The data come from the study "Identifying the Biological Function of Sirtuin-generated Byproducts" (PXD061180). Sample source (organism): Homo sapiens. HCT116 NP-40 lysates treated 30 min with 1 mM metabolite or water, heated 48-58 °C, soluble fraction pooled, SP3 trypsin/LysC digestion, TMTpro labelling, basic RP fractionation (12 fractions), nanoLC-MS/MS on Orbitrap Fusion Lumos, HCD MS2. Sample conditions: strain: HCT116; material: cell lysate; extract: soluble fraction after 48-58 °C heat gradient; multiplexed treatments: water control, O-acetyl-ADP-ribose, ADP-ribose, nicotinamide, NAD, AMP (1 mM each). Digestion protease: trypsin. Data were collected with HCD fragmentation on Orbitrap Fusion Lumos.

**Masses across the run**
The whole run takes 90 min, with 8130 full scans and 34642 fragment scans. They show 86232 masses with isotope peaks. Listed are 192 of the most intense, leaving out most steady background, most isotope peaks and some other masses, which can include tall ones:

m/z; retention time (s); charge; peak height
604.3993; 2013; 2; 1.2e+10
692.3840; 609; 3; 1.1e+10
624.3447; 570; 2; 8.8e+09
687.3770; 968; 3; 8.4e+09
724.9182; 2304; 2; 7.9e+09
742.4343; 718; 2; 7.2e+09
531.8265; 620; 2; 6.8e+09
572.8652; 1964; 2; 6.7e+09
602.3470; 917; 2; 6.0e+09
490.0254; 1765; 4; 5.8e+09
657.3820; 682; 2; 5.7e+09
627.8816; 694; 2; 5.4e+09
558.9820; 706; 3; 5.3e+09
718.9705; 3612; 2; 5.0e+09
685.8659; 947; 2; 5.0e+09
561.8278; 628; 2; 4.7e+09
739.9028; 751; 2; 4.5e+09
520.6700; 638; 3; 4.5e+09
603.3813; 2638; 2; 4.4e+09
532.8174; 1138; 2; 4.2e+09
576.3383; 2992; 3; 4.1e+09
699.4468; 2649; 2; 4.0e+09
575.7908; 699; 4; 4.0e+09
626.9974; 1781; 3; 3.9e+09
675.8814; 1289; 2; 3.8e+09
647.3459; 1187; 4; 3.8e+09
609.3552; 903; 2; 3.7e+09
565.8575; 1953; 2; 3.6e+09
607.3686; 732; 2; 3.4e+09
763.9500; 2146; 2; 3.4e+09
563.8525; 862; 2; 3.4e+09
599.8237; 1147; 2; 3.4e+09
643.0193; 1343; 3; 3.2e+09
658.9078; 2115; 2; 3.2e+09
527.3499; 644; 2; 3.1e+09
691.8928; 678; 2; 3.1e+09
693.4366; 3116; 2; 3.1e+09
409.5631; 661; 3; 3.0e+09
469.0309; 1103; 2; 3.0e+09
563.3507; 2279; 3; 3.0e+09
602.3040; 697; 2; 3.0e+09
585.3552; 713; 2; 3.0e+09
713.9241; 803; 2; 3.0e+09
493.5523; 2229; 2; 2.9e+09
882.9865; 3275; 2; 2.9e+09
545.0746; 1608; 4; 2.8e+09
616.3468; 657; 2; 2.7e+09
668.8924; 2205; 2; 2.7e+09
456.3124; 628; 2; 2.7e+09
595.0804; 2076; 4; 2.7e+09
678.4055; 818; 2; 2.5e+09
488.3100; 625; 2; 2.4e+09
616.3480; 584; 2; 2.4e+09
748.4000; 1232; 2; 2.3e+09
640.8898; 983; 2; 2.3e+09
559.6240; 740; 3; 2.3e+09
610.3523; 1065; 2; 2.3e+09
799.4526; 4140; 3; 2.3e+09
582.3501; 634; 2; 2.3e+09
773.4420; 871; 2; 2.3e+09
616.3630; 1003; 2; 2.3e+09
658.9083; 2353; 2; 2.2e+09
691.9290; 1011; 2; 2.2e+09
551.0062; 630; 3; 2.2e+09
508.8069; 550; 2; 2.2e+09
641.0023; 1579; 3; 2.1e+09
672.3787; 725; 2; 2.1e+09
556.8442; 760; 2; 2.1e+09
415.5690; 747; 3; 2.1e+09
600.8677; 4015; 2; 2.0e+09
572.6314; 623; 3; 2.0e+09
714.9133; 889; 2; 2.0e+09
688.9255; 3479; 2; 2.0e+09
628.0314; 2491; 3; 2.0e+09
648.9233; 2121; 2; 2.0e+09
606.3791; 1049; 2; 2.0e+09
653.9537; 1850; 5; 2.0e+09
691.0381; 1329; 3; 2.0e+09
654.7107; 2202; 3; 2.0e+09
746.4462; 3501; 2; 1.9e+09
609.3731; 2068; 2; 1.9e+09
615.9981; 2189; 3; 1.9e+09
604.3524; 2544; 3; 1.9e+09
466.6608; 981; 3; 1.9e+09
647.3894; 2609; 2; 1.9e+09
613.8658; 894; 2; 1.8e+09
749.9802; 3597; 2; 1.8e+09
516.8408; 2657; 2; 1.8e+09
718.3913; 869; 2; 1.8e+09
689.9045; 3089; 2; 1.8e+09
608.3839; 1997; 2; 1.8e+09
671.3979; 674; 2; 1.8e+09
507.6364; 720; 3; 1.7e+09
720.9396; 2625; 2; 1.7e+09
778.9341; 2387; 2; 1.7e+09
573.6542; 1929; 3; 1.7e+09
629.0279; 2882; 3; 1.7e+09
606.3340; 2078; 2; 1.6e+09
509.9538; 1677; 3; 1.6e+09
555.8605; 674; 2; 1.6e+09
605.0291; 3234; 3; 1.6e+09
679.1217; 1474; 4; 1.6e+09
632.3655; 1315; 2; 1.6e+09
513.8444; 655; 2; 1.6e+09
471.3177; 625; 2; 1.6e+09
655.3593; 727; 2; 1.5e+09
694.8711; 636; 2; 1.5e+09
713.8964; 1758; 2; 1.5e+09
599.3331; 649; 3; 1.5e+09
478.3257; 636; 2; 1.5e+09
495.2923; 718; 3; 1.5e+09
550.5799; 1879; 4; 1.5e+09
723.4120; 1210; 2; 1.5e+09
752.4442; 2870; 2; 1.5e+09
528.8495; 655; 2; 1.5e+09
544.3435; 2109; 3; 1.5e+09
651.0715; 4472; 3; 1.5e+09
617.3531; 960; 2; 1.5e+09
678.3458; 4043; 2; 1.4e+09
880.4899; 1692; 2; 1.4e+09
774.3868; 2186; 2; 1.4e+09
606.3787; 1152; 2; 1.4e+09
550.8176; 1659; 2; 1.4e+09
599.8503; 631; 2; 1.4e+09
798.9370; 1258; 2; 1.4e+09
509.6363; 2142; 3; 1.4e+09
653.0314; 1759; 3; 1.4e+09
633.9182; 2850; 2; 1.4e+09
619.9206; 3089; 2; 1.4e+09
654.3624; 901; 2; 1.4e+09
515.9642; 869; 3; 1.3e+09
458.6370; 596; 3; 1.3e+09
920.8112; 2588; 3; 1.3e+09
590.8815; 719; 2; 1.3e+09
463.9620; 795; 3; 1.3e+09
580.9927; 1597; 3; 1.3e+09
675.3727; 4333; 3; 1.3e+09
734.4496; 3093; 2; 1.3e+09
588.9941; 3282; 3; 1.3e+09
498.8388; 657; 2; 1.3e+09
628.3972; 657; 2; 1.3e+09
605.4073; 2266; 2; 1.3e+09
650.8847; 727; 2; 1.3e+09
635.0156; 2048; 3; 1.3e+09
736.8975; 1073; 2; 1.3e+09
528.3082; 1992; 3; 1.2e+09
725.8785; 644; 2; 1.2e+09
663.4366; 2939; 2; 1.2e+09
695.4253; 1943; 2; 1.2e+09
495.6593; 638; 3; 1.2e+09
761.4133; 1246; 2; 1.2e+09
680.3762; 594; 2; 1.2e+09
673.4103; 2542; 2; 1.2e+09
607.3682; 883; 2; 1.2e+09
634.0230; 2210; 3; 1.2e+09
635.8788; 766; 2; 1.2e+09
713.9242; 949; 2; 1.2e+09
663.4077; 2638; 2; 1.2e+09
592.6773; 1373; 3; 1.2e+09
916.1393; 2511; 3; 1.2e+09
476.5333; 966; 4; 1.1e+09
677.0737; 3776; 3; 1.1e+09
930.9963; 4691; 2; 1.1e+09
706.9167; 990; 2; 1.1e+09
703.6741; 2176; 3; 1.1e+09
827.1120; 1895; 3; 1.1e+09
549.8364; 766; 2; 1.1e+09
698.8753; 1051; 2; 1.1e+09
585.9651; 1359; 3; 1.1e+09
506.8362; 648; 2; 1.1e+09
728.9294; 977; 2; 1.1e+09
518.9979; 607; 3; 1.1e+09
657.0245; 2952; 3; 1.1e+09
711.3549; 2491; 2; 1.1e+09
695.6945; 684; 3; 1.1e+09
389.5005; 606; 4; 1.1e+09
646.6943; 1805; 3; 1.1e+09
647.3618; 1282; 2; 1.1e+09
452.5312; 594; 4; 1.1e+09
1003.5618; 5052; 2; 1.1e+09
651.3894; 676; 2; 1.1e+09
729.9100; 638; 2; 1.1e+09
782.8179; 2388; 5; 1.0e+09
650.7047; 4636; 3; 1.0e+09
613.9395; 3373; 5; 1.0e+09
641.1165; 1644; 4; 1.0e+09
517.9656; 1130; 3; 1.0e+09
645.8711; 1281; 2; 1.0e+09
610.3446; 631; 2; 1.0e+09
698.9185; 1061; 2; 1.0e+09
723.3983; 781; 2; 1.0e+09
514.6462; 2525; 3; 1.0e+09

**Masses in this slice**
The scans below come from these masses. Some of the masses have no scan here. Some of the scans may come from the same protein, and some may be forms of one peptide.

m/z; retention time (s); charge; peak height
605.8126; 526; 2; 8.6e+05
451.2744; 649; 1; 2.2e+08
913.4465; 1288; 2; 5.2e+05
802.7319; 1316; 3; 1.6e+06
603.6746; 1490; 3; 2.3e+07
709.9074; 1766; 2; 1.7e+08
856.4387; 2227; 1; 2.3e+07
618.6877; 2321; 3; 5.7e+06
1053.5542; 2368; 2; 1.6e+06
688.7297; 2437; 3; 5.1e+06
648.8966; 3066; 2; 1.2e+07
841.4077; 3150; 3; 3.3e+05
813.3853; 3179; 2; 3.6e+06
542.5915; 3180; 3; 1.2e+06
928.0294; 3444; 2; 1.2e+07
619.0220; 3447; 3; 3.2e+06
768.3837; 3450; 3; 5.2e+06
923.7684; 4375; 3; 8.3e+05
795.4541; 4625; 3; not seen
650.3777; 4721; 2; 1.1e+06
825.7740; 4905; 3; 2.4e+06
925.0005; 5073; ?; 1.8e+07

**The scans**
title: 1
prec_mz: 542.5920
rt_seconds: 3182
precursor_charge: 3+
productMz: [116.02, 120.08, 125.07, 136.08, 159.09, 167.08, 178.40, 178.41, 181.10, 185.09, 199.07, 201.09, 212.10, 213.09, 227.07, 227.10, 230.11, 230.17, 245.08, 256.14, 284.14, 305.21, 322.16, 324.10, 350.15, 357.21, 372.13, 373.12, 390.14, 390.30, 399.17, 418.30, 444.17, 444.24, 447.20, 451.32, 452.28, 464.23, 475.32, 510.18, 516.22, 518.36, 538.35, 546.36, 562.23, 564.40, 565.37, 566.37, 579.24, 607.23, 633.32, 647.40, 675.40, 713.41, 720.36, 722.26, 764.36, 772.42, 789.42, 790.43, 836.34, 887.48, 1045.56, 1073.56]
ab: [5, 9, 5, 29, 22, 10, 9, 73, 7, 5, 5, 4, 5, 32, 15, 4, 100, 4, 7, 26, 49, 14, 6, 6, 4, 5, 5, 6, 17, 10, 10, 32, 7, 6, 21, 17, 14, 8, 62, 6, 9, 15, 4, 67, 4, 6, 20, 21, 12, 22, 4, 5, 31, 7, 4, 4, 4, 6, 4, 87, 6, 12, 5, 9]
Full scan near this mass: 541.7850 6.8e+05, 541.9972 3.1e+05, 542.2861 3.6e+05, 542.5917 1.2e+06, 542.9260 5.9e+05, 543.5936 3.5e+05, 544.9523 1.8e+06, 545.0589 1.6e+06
Peak annotations: {"y2+": 230.11, "y3+": 390.14, "y6+": 836.34, "b1+": 418.30, "b2+": 475.32, "b3+": 546.36, "b4+": 675.40, "b5+": 790.43, "b6+": 887.48, "b7+": 1073.56, "y2-H2O+": 212.10, "y2-NH3+": 213.09, "y3-H2O+": 372.13, "y3-NH3+": 373.12, "y5-NH3+": 722.26, "b5-H2O+": 772.42, "a1+": 390.30, "a3+": 518.36, "a4+": 647.40, "a7+": 1045.56, "AE internal": 201.09, "ED-H2O internal": 227.07, "ED internal": 245.08, "PW-CO internal": 256.14, "PW internal": 284.14, "WY-CO internal": 322.16, "YC(+57.02) internal": 324.10, "WY internal": 350.15, "DPW internal": 399.17, "PWY internal": 447.20, "WYC(+57.02) internal": 510.18, "DPWY internal": 562.23, "PWYC(+57.02) internal": 607.23, "Imm-Y": 136.08, "Imm-W": 159.09, "intact tag": 305.21}
Plausible peptides: {"(+304.21)-LGAEDPWYC(+57.02)PN": "very high"}

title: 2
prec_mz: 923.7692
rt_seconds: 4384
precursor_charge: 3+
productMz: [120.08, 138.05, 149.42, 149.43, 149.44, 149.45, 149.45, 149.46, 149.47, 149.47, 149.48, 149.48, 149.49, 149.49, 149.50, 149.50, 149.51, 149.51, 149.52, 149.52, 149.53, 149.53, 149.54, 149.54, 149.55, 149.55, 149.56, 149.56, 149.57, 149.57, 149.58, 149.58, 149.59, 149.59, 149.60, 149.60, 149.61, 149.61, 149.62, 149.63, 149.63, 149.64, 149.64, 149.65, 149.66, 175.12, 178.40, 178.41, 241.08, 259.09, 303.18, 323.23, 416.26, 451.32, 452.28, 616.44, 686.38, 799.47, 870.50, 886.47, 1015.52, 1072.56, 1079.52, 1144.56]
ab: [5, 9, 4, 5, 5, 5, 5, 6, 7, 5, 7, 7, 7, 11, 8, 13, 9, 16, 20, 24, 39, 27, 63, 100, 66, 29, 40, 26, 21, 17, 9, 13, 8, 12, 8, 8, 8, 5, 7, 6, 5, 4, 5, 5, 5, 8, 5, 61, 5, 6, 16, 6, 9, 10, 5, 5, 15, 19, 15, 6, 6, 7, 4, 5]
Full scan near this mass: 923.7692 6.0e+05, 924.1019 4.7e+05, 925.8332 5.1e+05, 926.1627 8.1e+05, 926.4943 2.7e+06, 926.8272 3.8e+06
Peak annotations: {"y1+": 175.12, "y3+": 303.18, "y4+": 416.26, "y10+": 1079.52, "b1+": 452.28, "b3+": 686.38, "b4+": 799.47, "b5+": 870.50, "b7+": 1072.56, "y9-CH4SO+": 886.47, "y10-CH4SO+": 1015.52, "y11-CH4SO+": 1144.56, "Imm-F": 120.08}
Plausible peptides: {"(+304.21)-FSFLASDTEEEEENSSM(+15.99)VLGAR isolated at M+1": "high"}

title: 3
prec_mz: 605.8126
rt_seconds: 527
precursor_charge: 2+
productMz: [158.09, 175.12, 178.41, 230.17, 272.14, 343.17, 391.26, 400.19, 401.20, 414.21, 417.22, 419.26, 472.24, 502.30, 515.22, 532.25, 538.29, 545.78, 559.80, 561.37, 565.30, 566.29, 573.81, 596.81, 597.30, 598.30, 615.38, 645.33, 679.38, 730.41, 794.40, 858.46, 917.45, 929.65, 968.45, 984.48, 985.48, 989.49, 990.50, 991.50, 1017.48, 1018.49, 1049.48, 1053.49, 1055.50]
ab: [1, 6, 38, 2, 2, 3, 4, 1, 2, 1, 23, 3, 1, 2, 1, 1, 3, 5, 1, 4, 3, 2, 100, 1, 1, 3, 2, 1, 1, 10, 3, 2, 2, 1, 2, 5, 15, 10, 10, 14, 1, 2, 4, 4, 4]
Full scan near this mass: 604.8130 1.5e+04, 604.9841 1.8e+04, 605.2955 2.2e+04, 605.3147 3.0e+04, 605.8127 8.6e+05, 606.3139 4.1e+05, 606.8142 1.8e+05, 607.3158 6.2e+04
Peak annotations: none
Plausible peptides: not identified

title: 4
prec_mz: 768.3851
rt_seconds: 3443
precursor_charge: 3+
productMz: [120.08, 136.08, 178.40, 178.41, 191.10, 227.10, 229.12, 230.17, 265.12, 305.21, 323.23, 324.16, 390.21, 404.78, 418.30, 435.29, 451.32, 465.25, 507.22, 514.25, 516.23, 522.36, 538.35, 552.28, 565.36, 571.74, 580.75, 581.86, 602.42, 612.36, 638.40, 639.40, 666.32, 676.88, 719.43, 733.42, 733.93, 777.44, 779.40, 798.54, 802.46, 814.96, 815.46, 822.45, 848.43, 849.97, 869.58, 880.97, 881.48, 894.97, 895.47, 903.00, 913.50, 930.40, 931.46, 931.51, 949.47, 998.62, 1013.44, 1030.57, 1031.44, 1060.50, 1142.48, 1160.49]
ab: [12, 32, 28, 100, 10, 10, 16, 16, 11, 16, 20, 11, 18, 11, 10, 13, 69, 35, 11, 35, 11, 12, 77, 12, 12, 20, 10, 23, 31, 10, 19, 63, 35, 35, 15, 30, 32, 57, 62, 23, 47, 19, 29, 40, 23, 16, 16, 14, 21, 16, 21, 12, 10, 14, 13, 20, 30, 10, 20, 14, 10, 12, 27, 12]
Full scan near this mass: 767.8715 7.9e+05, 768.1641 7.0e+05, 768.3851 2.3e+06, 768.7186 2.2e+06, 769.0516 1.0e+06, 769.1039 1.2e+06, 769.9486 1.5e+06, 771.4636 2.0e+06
Peak annotations: {"y1+": 451.32, "y2+": 538.35, "y3+": 639.40, "y4+": 802.46, "y5+": 931.51, "y6+": 1030.57, "b1+": 465.25, "b2+": 552.28, "b3+": 666.32, "b4+": 779.40, "b5+": 930.40, "b6+": 1031.44, "b7+": 1160.49, "y5-H2O+": 913.50, "b6-H2O+": 1013.44, "b7-H2O+": 1142.48, "Imm-Y": 136.08, "intact tag": 305.21}
Plausible peptides: {"(+304.21)-C(+57.02)SNLC(+47.98)TEIVEYTSK(+304.21)": "high"}

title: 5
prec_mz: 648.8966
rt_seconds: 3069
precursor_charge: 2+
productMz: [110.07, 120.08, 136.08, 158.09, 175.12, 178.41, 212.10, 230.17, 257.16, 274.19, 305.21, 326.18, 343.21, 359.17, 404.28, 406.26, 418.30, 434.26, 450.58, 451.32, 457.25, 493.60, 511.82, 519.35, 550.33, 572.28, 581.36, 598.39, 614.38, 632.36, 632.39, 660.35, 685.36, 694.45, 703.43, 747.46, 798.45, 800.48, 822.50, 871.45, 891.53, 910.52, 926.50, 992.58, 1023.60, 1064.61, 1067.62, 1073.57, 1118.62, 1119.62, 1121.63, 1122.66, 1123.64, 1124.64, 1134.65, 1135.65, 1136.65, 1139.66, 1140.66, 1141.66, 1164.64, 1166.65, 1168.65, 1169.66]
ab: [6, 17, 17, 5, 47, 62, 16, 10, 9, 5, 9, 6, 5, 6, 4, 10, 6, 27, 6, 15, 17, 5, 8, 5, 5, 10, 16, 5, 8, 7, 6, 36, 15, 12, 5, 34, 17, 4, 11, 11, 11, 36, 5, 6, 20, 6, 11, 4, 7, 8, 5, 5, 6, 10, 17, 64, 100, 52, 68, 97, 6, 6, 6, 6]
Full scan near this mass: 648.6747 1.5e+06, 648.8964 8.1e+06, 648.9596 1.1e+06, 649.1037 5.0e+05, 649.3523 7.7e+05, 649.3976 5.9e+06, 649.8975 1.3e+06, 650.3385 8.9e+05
Peak annotations: {"y1+": 175.12, "y2+": 274.19, "y4+": 550.33, "y7+": 891.53, "b1+": 406.26, "b2+": 519.35, "b4+": 747.46, "b5+": 910.52, "b6+": 1023.60, "y1-NH3+": 158.09, "y2-NH3+": 257.16, "Imm-Y": 136.08, "intact tag": 305.21}
Plausible peptides: {"(+304.21)-TLEVYLVR": "very high"}
Looks chimeric with: (+304.21)-EPEPNFQLLDNPAR [z=3] - y3+ 343.21, y4+ 457.25, y5+ 572.28, b3+ 660.35, y6+ 685.36, y7+ 798.45, b5+ 871.45, y8+ 926.50, y9+ 1073.57

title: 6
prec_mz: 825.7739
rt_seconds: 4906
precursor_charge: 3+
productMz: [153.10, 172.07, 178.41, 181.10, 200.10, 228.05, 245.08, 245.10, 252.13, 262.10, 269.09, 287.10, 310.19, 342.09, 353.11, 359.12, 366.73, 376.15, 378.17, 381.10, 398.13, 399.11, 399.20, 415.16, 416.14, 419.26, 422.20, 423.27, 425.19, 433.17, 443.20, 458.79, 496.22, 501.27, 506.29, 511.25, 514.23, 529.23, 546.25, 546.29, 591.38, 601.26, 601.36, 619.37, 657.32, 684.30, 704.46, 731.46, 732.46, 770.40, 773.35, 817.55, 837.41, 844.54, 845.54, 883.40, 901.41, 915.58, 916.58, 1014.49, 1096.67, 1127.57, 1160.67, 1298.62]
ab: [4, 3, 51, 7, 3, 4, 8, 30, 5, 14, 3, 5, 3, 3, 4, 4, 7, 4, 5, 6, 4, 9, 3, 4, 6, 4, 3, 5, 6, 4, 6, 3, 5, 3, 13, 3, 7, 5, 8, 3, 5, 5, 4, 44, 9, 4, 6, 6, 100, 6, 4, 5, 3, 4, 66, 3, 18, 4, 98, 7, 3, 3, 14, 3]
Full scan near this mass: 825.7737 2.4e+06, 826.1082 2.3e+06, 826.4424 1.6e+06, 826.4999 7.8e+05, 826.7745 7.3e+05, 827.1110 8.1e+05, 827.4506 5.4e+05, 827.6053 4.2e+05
Peak annotations: {"y2+": 262.10, "y3+": 376.15, "y4+": 433.17, "y5+": 546.25, "b1+": 419.26, "b2+": 506.29, "b3+": 619.37, "b4+": 732.46, "b5+": 845.54, "b6+": 916.58, "b8+": 1160.67, "y2-NH3+": 245.08, "y3-NH3+": 359.12, "y4-H2O+": 415.16, "y4-NH3+": 416.14, "y5-NH3+": 529.23, "y13-NH3+": 1298.62, "b3-H2O+": 601.36, "b8-CH4SO+": 1096.67, "a3+": 591.38, "a4+": 704.46, "a5+": 817.55, "GN internal": 172.07, "AQ internal": 200.10, "PM(+15.99) internal": 245.10, "LGNN internal": 399.20, "PM(+15.99)PT internal": 443.20, "PM(+15.99)PTA internal": 514.23, "PM(+15.99)PTAS internal": 601.26}
Plausible peptides: {"(+304.21)-NSLLIAPM(+15.99)PTASTAQILGNNE": "high"}

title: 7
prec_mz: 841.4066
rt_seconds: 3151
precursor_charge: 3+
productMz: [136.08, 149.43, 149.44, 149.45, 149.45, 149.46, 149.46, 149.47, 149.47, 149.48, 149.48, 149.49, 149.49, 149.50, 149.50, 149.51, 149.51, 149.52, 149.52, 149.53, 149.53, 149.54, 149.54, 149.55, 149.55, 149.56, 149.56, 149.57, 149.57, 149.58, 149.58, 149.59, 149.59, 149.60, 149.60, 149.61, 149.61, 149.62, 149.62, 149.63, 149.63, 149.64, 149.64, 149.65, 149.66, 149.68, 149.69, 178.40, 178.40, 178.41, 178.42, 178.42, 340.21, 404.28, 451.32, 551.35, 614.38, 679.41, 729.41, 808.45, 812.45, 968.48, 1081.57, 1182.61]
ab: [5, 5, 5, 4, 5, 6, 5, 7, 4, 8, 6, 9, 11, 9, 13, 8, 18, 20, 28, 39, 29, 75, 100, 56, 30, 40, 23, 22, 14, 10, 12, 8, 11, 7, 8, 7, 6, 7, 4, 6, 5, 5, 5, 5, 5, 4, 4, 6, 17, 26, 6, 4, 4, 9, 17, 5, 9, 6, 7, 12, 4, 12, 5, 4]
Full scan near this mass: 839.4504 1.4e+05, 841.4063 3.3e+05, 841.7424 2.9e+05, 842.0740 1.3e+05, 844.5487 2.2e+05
Peak annotations: {"y1+": 451.32, "y2+": 614.38, "y3+": 729.41, "b1+": 404.28, "b2+": 551.35, "b3+": 679.41, "b4+": 808.45, "b5+": 968.48, "b6+": 1081.57, "b7+": 1182.61, "y4-CH4SO+": 812.45, "Imm-Y": 136.08}
Plausible peptides: {"(+304.21)-VFQEC(+57.02)LTYDGEM(+15.99)DYK(+304.21)": "high"}

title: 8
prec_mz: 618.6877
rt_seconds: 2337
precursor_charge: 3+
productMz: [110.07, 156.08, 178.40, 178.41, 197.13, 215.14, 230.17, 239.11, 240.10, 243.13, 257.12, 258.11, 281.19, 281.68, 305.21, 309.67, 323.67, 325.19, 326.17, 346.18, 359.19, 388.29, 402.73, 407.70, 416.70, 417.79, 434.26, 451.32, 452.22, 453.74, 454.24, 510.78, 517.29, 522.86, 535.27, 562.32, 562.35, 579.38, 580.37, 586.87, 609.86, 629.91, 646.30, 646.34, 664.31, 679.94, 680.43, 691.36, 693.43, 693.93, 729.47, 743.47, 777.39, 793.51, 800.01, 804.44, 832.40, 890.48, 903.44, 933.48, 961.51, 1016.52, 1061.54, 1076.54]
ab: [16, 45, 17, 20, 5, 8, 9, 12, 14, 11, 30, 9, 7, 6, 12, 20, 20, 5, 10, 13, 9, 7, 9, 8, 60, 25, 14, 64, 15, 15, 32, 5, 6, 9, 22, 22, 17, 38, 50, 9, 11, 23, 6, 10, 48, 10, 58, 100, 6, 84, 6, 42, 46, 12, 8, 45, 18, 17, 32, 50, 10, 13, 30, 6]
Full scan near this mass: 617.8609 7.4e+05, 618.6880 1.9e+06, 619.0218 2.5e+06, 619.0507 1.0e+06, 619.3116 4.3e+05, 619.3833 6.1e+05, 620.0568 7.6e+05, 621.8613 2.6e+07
Peak annotations: {"y1+": 451.32, "y2+": 579.38, "y3+": 680.43, "y4+": 793.51, "b1+": 434.26, "b2+": 562.32, "b3+": 691.36, "b4+": 804.44, "b5+": 933.48, "b6+": 1061.54, "y2-NH3+": 562.35, "y2-NH3++": 281.68, "y6-NH3++": 517.29, "intact tag": 305.21}
Plausible peptides: {"(+304.21)-EQELEQLTQK(+304.21)": "very high"}

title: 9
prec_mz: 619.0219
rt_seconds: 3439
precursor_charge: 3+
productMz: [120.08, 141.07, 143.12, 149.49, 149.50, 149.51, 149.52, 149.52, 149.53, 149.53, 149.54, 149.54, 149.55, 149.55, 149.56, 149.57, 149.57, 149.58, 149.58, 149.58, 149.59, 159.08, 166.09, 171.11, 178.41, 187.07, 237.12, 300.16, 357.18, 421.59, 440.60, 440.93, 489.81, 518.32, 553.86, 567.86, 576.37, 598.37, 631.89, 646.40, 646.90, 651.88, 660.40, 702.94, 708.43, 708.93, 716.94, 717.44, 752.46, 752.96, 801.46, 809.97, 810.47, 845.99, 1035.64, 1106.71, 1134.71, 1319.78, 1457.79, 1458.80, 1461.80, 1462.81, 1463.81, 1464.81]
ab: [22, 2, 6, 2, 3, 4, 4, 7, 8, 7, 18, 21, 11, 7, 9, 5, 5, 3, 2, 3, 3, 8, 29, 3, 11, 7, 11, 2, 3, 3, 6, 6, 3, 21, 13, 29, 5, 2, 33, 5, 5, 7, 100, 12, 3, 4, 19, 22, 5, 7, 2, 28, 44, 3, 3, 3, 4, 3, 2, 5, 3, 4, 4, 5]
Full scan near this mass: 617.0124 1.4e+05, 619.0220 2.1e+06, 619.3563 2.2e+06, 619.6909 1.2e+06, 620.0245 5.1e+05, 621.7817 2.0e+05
Peak annotations: {"y1+": 166.09, "y2+": 237.12, "b2+": 598.37, "b6++": 489.81, "b7+": 1035.64, "b7++": 518.32, "b8+": 1134.71, "b8++": 567.86, "b9++": 631.89, "b10+": 1319.78, "b10++": 660.40, "b11++": 716.94, "b12++": 752.46, "b13++": 809.97, "b10-NH3++": 651.88, "b11-NH3++": 708.43, "b13-NH3++": 801.46, "a8+": 1106.71, "IG-CO internal": 143.12, "AD-CO internal": 159.08, "IG internal": 171.11, "AD internal": 187.07, "LAD internal": 300.16, "GLAD internal": 357.18, "Imm-F": 120.08, "b11-NH3++ isotope": 708.93, "b11++ isotope": 717.44, "b12++ isotope": 752.96, "b13++ isotope": 810.47}
Plausible peptides: {"(+304.21)-HRPIGIGVQGLADAF": "very high"}

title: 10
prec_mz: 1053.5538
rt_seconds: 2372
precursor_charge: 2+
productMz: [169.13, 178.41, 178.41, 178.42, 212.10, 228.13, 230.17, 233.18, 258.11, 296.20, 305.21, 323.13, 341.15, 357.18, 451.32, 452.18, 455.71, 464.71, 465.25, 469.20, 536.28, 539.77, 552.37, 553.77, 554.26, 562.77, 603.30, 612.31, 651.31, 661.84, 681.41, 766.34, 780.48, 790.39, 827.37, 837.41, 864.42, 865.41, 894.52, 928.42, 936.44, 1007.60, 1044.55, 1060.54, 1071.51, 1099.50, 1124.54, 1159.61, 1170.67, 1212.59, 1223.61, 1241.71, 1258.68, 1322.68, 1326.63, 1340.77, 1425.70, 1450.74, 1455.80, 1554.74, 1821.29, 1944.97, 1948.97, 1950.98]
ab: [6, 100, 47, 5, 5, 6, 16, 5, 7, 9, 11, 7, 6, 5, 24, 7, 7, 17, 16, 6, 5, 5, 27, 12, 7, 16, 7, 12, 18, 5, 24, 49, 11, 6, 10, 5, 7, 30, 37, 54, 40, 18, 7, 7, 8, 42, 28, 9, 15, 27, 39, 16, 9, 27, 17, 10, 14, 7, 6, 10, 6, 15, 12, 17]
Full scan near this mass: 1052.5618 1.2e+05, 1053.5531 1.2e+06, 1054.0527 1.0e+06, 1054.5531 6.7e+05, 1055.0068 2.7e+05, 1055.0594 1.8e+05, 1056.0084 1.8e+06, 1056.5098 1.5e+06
Peak annotations: {"y1+": 451.32, "y2+": 552.37, "y3+": 681.41, "y4+": 780.48, "y5+": 894.52, "y6+": 1007.60, "y7+": 1170.67, "y8+": 1241.71, "y9+": 1340.77, "y10+": 1455.80, "b1+": 465.25, "b2+": 536.28, "b3+": 651.31, "b4+": 766.34, "b5+": 865.41, "b6+": 936.44, "b7+": 1099.50, "b8+": 1212.59, "b9+": 1326.63, "b10+": 1425.70, "b11+": 1554.74, "a5+": 837.41, "a7+": 1071.51, "precursor-H2O++": 1044.55, "IN internal": 228.13, "intact tag": 305.21}
Plausible peptides: {"(+304.21)-C(+57.02)ADDVAYINVETK(+304.21)": "very high"}

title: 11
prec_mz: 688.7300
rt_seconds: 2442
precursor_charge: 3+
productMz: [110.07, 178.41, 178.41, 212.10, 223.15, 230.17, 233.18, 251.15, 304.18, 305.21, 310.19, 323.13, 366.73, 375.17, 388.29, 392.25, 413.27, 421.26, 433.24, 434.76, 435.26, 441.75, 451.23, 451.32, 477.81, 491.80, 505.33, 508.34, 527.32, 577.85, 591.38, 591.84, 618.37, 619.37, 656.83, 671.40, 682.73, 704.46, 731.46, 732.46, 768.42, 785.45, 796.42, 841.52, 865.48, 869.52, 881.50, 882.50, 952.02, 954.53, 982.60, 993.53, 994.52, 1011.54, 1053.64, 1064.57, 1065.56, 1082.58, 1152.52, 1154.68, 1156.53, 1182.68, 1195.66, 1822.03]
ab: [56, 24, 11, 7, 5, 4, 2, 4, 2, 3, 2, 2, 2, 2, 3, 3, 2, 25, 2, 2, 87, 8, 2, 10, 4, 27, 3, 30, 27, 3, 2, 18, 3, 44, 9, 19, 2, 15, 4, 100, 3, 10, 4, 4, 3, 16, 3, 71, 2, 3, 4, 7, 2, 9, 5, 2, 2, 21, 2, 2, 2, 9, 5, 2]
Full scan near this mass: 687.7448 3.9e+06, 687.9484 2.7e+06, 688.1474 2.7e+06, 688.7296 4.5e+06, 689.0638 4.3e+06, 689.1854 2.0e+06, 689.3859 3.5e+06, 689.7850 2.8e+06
Peak annotations: {"y1+": 451.32, "y2+": 508.34, "y3+": 671.40, "y4+": 785.45, "y5+": 882.50, "y5++": 441.75, "y6+": 1011.54, "y7+": 1082.58, "y8+": 1195.66, "b1+": 392.25, "b2+": 505.33, "b3+": 619.37, "b4+": 732.46, "b5+": 869.52, "b5++": 435.26, "b6+": 982.60, "b6++": 491.80, "b7+": 1053.64, "b7++": 527.32, "b8+": 1182.68, "b8++": 591.84, "y4-NH3+": 768.42, "y5-NH3+": 865.48, "y5-NH3++": 433.24, "y6-H2O+": 993.53, "y6-NH3+": 994.52, "y7-H2O+": 1064.57, "y7-NH3+": 1065.56, "a3+": 591.38, "a4+": 704.46, "a5+": 841.52, "a8+": 1154.68, "precursor-H2O+++": 682.73, "PN internal": 212.10, "IH-CO internal": 223.15, "IH internal": 251.15, "PNY internal": 375.17, "HIAE internal": 451.23, "Imm-H": 110.07, "intact tag": 305.21}
Plausible peptides: {"(+304.21)-SLNIHIAEPNYGK(+304.21)": "very high"}

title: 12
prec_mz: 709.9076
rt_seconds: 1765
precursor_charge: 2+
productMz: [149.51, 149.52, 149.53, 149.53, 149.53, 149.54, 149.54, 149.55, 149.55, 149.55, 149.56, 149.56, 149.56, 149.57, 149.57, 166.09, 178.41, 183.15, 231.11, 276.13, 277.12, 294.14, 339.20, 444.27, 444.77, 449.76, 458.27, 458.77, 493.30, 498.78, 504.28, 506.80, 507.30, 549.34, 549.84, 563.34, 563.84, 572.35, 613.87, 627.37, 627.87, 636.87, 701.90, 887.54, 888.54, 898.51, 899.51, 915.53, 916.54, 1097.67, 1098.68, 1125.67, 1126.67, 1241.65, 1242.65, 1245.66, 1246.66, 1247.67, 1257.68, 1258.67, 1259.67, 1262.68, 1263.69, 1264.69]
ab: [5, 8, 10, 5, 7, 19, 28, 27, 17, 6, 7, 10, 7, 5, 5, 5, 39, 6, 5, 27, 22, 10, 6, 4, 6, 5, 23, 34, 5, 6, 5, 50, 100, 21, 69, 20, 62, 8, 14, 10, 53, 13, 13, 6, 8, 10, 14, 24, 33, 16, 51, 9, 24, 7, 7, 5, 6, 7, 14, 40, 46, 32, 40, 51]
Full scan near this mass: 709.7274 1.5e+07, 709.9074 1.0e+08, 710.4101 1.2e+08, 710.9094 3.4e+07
Peak annotations: {"y1+": 166.09, "y2+": 294.14, "y4+": 504.28, "b6+": 915.53, "b6++": 458.27, "b7++": 506.80, "b8+": 1125.67, "b8++": 563.34, "b9++": 627.37, "y2-H2O+": 276.13, "y2-NH3+": 277.12, "b6-NH3+": 898.51, "b6-NH3++": 449.76, "a6+": 887.54, "a8+": 1097.67}
Plausible peptides: {"(+304.21)-TRPAANPIQF": "low"}

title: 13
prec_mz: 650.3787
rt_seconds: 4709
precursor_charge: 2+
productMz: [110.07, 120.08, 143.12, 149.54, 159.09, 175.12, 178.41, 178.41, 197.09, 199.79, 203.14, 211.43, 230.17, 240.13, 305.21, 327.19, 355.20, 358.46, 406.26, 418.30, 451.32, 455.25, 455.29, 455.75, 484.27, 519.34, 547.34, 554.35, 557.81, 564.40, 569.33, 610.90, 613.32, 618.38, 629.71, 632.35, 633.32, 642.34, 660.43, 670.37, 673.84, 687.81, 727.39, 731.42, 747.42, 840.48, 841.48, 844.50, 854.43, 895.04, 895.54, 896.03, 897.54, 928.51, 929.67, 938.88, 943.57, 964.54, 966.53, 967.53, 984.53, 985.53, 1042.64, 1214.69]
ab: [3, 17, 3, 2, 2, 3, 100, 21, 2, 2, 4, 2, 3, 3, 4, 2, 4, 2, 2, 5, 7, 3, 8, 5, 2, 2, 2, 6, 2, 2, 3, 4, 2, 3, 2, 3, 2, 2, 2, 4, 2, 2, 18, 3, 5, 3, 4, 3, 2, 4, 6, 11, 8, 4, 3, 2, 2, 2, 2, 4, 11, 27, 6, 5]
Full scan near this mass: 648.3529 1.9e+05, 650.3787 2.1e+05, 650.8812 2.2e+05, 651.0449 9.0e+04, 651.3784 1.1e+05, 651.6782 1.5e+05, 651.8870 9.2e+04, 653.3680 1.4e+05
Peak annotations: {"y2+": 203.14, "y8+": 731.42, "b1+": 406.26, "b2+": 569.33, "b3+": 670.37, "b4+": 727.39, "b5+": 840.48, "b7+": 984.53, "b7-H2O+": 966.53, "intact tag": 305.21}
Plausible peptides: {"(+304.21)-TYTGLSGLAL": "high"}

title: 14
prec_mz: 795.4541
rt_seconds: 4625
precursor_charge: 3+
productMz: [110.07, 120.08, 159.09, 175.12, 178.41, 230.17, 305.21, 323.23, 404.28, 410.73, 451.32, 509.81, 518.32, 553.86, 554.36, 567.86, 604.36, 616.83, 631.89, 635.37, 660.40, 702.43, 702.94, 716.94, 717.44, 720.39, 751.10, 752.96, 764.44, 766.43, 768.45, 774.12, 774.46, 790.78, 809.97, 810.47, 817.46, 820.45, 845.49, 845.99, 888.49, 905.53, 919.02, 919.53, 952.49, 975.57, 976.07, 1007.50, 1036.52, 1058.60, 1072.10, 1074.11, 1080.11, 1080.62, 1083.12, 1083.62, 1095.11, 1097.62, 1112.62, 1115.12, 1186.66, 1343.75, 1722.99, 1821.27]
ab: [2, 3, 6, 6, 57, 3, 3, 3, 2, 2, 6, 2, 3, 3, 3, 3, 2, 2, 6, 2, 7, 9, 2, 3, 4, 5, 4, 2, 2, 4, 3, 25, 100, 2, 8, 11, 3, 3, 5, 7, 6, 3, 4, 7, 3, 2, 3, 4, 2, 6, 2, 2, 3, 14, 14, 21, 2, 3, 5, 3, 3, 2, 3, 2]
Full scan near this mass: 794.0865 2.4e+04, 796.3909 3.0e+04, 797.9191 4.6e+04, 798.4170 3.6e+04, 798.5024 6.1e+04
Relative to scan 9, the neutral mass is about 529.30 Da heavier. Recurring here: scan 9's b7++, b8++, b9++, b10++, b11++ and b13++. Moved by the same mass: that scan's y2+ to 766.43 (y6+ here).
Peak annotations: {"y1+": 175.12, "y6+": 766.43, "y8+": 952.49, "b7++": 518.32, "b8++": 567.86, "b9++": 631.89, "b10++": 660.40, "b11++": 716.94, "b13++": 809.97, "b14++": 845.49, "b15++": 919.02, "b16++": 975.57, "y6-CH4SO+": 702.43, "y7-CH4SO+": 817.46, "y8-CH4SO+": 888.49, "y10-CH4SO+": 1058.60, "y11-CH4SO+": 1186.66, "y11-H2O++": 616.83, "y17-CH4SO+": 1722.99, "b7-NH3++": 509.81, "precursor-CH4SO+++": 774.12, "Imm-H": 110.07, "Imm-F": 120.08, "intact tag": 305.21, "b11++ isotope": 717.44, "b13++ isotope": 810.47, "b14++ isotope": 845.99, "b15++ isotope": 919.53, "b16++ isotope": 976.07}
Plausible peptides: {"(+304.21)-HRPIGIGVQGLADAFILM(+15.99)R": "high"}

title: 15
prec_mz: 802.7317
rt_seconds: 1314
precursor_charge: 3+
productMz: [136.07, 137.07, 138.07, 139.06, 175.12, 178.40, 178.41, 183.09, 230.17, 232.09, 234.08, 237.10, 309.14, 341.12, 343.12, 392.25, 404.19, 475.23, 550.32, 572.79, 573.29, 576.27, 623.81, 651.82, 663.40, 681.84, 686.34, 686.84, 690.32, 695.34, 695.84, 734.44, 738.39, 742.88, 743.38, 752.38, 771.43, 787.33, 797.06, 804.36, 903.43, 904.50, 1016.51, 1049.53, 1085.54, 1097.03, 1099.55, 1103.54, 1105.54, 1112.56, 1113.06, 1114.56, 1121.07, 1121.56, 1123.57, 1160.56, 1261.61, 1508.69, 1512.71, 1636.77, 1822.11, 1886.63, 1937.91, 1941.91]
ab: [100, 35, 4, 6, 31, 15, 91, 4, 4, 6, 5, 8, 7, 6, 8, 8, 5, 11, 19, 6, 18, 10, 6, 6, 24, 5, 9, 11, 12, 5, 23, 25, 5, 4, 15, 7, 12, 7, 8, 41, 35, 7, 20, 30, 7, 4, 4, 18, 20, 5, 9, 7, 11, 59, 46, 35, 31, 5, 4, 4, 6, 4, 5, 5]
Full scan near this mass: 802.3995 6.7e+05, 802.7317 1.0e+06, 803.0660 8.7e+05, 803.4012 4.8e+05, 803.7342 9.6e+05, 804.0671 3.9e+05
Peak annotations: none
Plausible peptides: unknown

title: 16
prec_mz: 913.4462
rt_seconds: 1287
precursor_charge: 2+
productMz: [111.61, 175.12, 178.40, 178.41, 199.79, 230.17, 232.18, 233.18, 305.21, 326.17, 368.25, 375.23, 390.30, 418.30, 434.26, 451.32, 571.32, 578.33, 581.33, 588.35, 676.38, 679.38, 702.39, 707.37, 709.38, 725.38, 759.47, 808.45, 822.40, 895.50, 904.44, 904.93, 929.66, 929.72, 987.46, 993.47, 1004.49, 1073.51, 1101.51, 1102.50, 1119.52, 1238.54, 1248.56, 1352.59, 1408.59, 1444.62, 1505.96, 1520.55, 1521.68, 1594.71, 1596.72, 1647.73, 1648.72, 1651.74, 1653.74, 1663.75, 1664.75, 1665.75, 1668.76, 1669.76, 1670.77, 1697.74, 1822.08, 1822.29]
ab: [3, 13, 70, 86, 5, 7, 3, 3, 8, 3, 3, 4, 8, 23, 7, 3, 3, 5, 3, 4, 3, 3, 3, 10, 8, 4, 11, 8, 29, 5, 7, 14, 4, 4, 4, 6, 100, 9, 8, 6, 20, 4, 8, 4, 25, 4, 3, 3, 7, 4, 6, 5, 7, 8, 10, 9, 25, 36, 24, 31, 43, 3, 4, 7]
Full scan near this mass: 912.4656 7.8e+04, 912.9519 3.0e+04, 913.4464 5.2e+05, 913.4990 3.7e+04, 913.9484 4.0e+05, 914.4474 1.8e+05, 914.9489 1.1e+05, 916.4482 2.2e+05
Peak annotations: {"y1+": 175.12, "y3+": 375.23, "y5+": 588.35, "y6+": 702.39, "y9+": 1004.49, "y10+": 1119.52, "y11+": 1248.56, "y12+": 1408.59, "b1+": 418.30, "b2+": 578.33, "b3+": 707.37, "b4+": 822.40, "b6+": 993.47, "b8+": 1238.54, "b9+": 1352.59, "y5-NH3+": 571.32, "y9-NH3+": 987.46, "y10-H2O+": 1101.51, "y10-NH3+": 1102.50, "a1+": 390.30, "a3+": 679.38, "precursor-H2O++": 904.44, "precursor-NH3++": 904.93, "intact tag": 305.21}
Plausible peptides: {"(+304.21)-LC(+57.02)EN(+0.98)GNMNNVVTR": "very high"}

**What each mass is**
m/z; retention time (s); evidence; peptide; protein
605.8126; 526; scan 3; not assigned; -
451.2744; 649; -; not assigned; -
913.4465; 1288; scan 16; (+304.21)-LC(+57.02)EN(+0.98)GNMNNVVTR; USP15
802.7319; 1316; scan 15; not assigned; -
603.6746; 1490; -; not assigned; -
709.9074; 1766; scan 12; (+304.21)-TRPAANPIQF (only a guess); RRM1, if the peptide is right
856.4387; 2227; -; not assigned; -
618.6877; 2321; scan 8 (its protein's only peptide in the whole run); (+304.21)-EQELEQLTQK(+304.21); CRACR2A (rests on one peptide)
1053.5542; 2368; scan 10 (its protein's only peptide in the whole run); (+304.21)-C(+57.02)ADDVAYINVETK(+304.21); GSKIP (rests on one peptide)
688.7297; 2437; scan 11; (+304.21)-SLNIHIAEPNYGK(+304.21); RRM1
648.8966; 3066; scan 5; (+304.21)-TLEVYLVR; USP15
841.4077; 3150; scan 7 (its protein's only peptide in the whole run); (+304.21)-VFQEC(+57.02)LTYDGEM(+15.99)DYK(+304.21); PPP2R3C (rests on one peptide)
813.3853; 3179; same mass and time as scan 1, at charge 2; (+304.21)-LGAEDPWYC(+57.02)PN; USP15
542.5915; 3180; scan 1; (+304.21)-LGAEDPWYC(+57.02)PN; USP15
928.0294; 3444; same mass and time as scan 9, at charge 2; (+304.21)-HRPIGIGVQGLADAF; RRM1
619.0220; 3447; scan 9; (+304.21)-HRPIGIGVQGLADAF; RRM1
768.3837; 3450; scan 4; (+304.21)-C(+57.02)SNLC(+47.98)TEIVEYTSK(+304.21); RRM1
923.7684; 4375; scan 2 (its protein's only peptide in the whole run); (+304.21)-FSFLASDTEEEEENSSM(+15.99)VLGAR isolated at M+1; SETD1A (rests on one peptide)
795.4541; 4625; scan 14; (+304.21)-HRPIGIGVQGLADAFILM(+15.99)R; RRM1
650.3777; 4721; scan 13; (+304.21)-TYTGLSGLAL; AMFR
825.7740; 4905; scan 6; (+304.21)-NSLLIAPM(+15.99)PTASTAQILGNNE; RRM1
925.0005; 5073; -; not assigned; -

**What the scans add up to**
- Scans 1, 5 and 16: 3 peptides of Ubiquitin carboxyl-terminal hydrolase 15 (USP15, Q9Y4E8). These scans cover residues 138-150, 475-482 and 801-811 of its 981 residues.
- Scans 4, 6, 9, 11 and 14: 5 peptides of Ribonucleoside-diphosphate reductase large subunit (RRM1, P23921). These scans cover residues 425-438, 498-516, 595-615 and 707-719 of its 792 residues. Scan 12 may belong here too.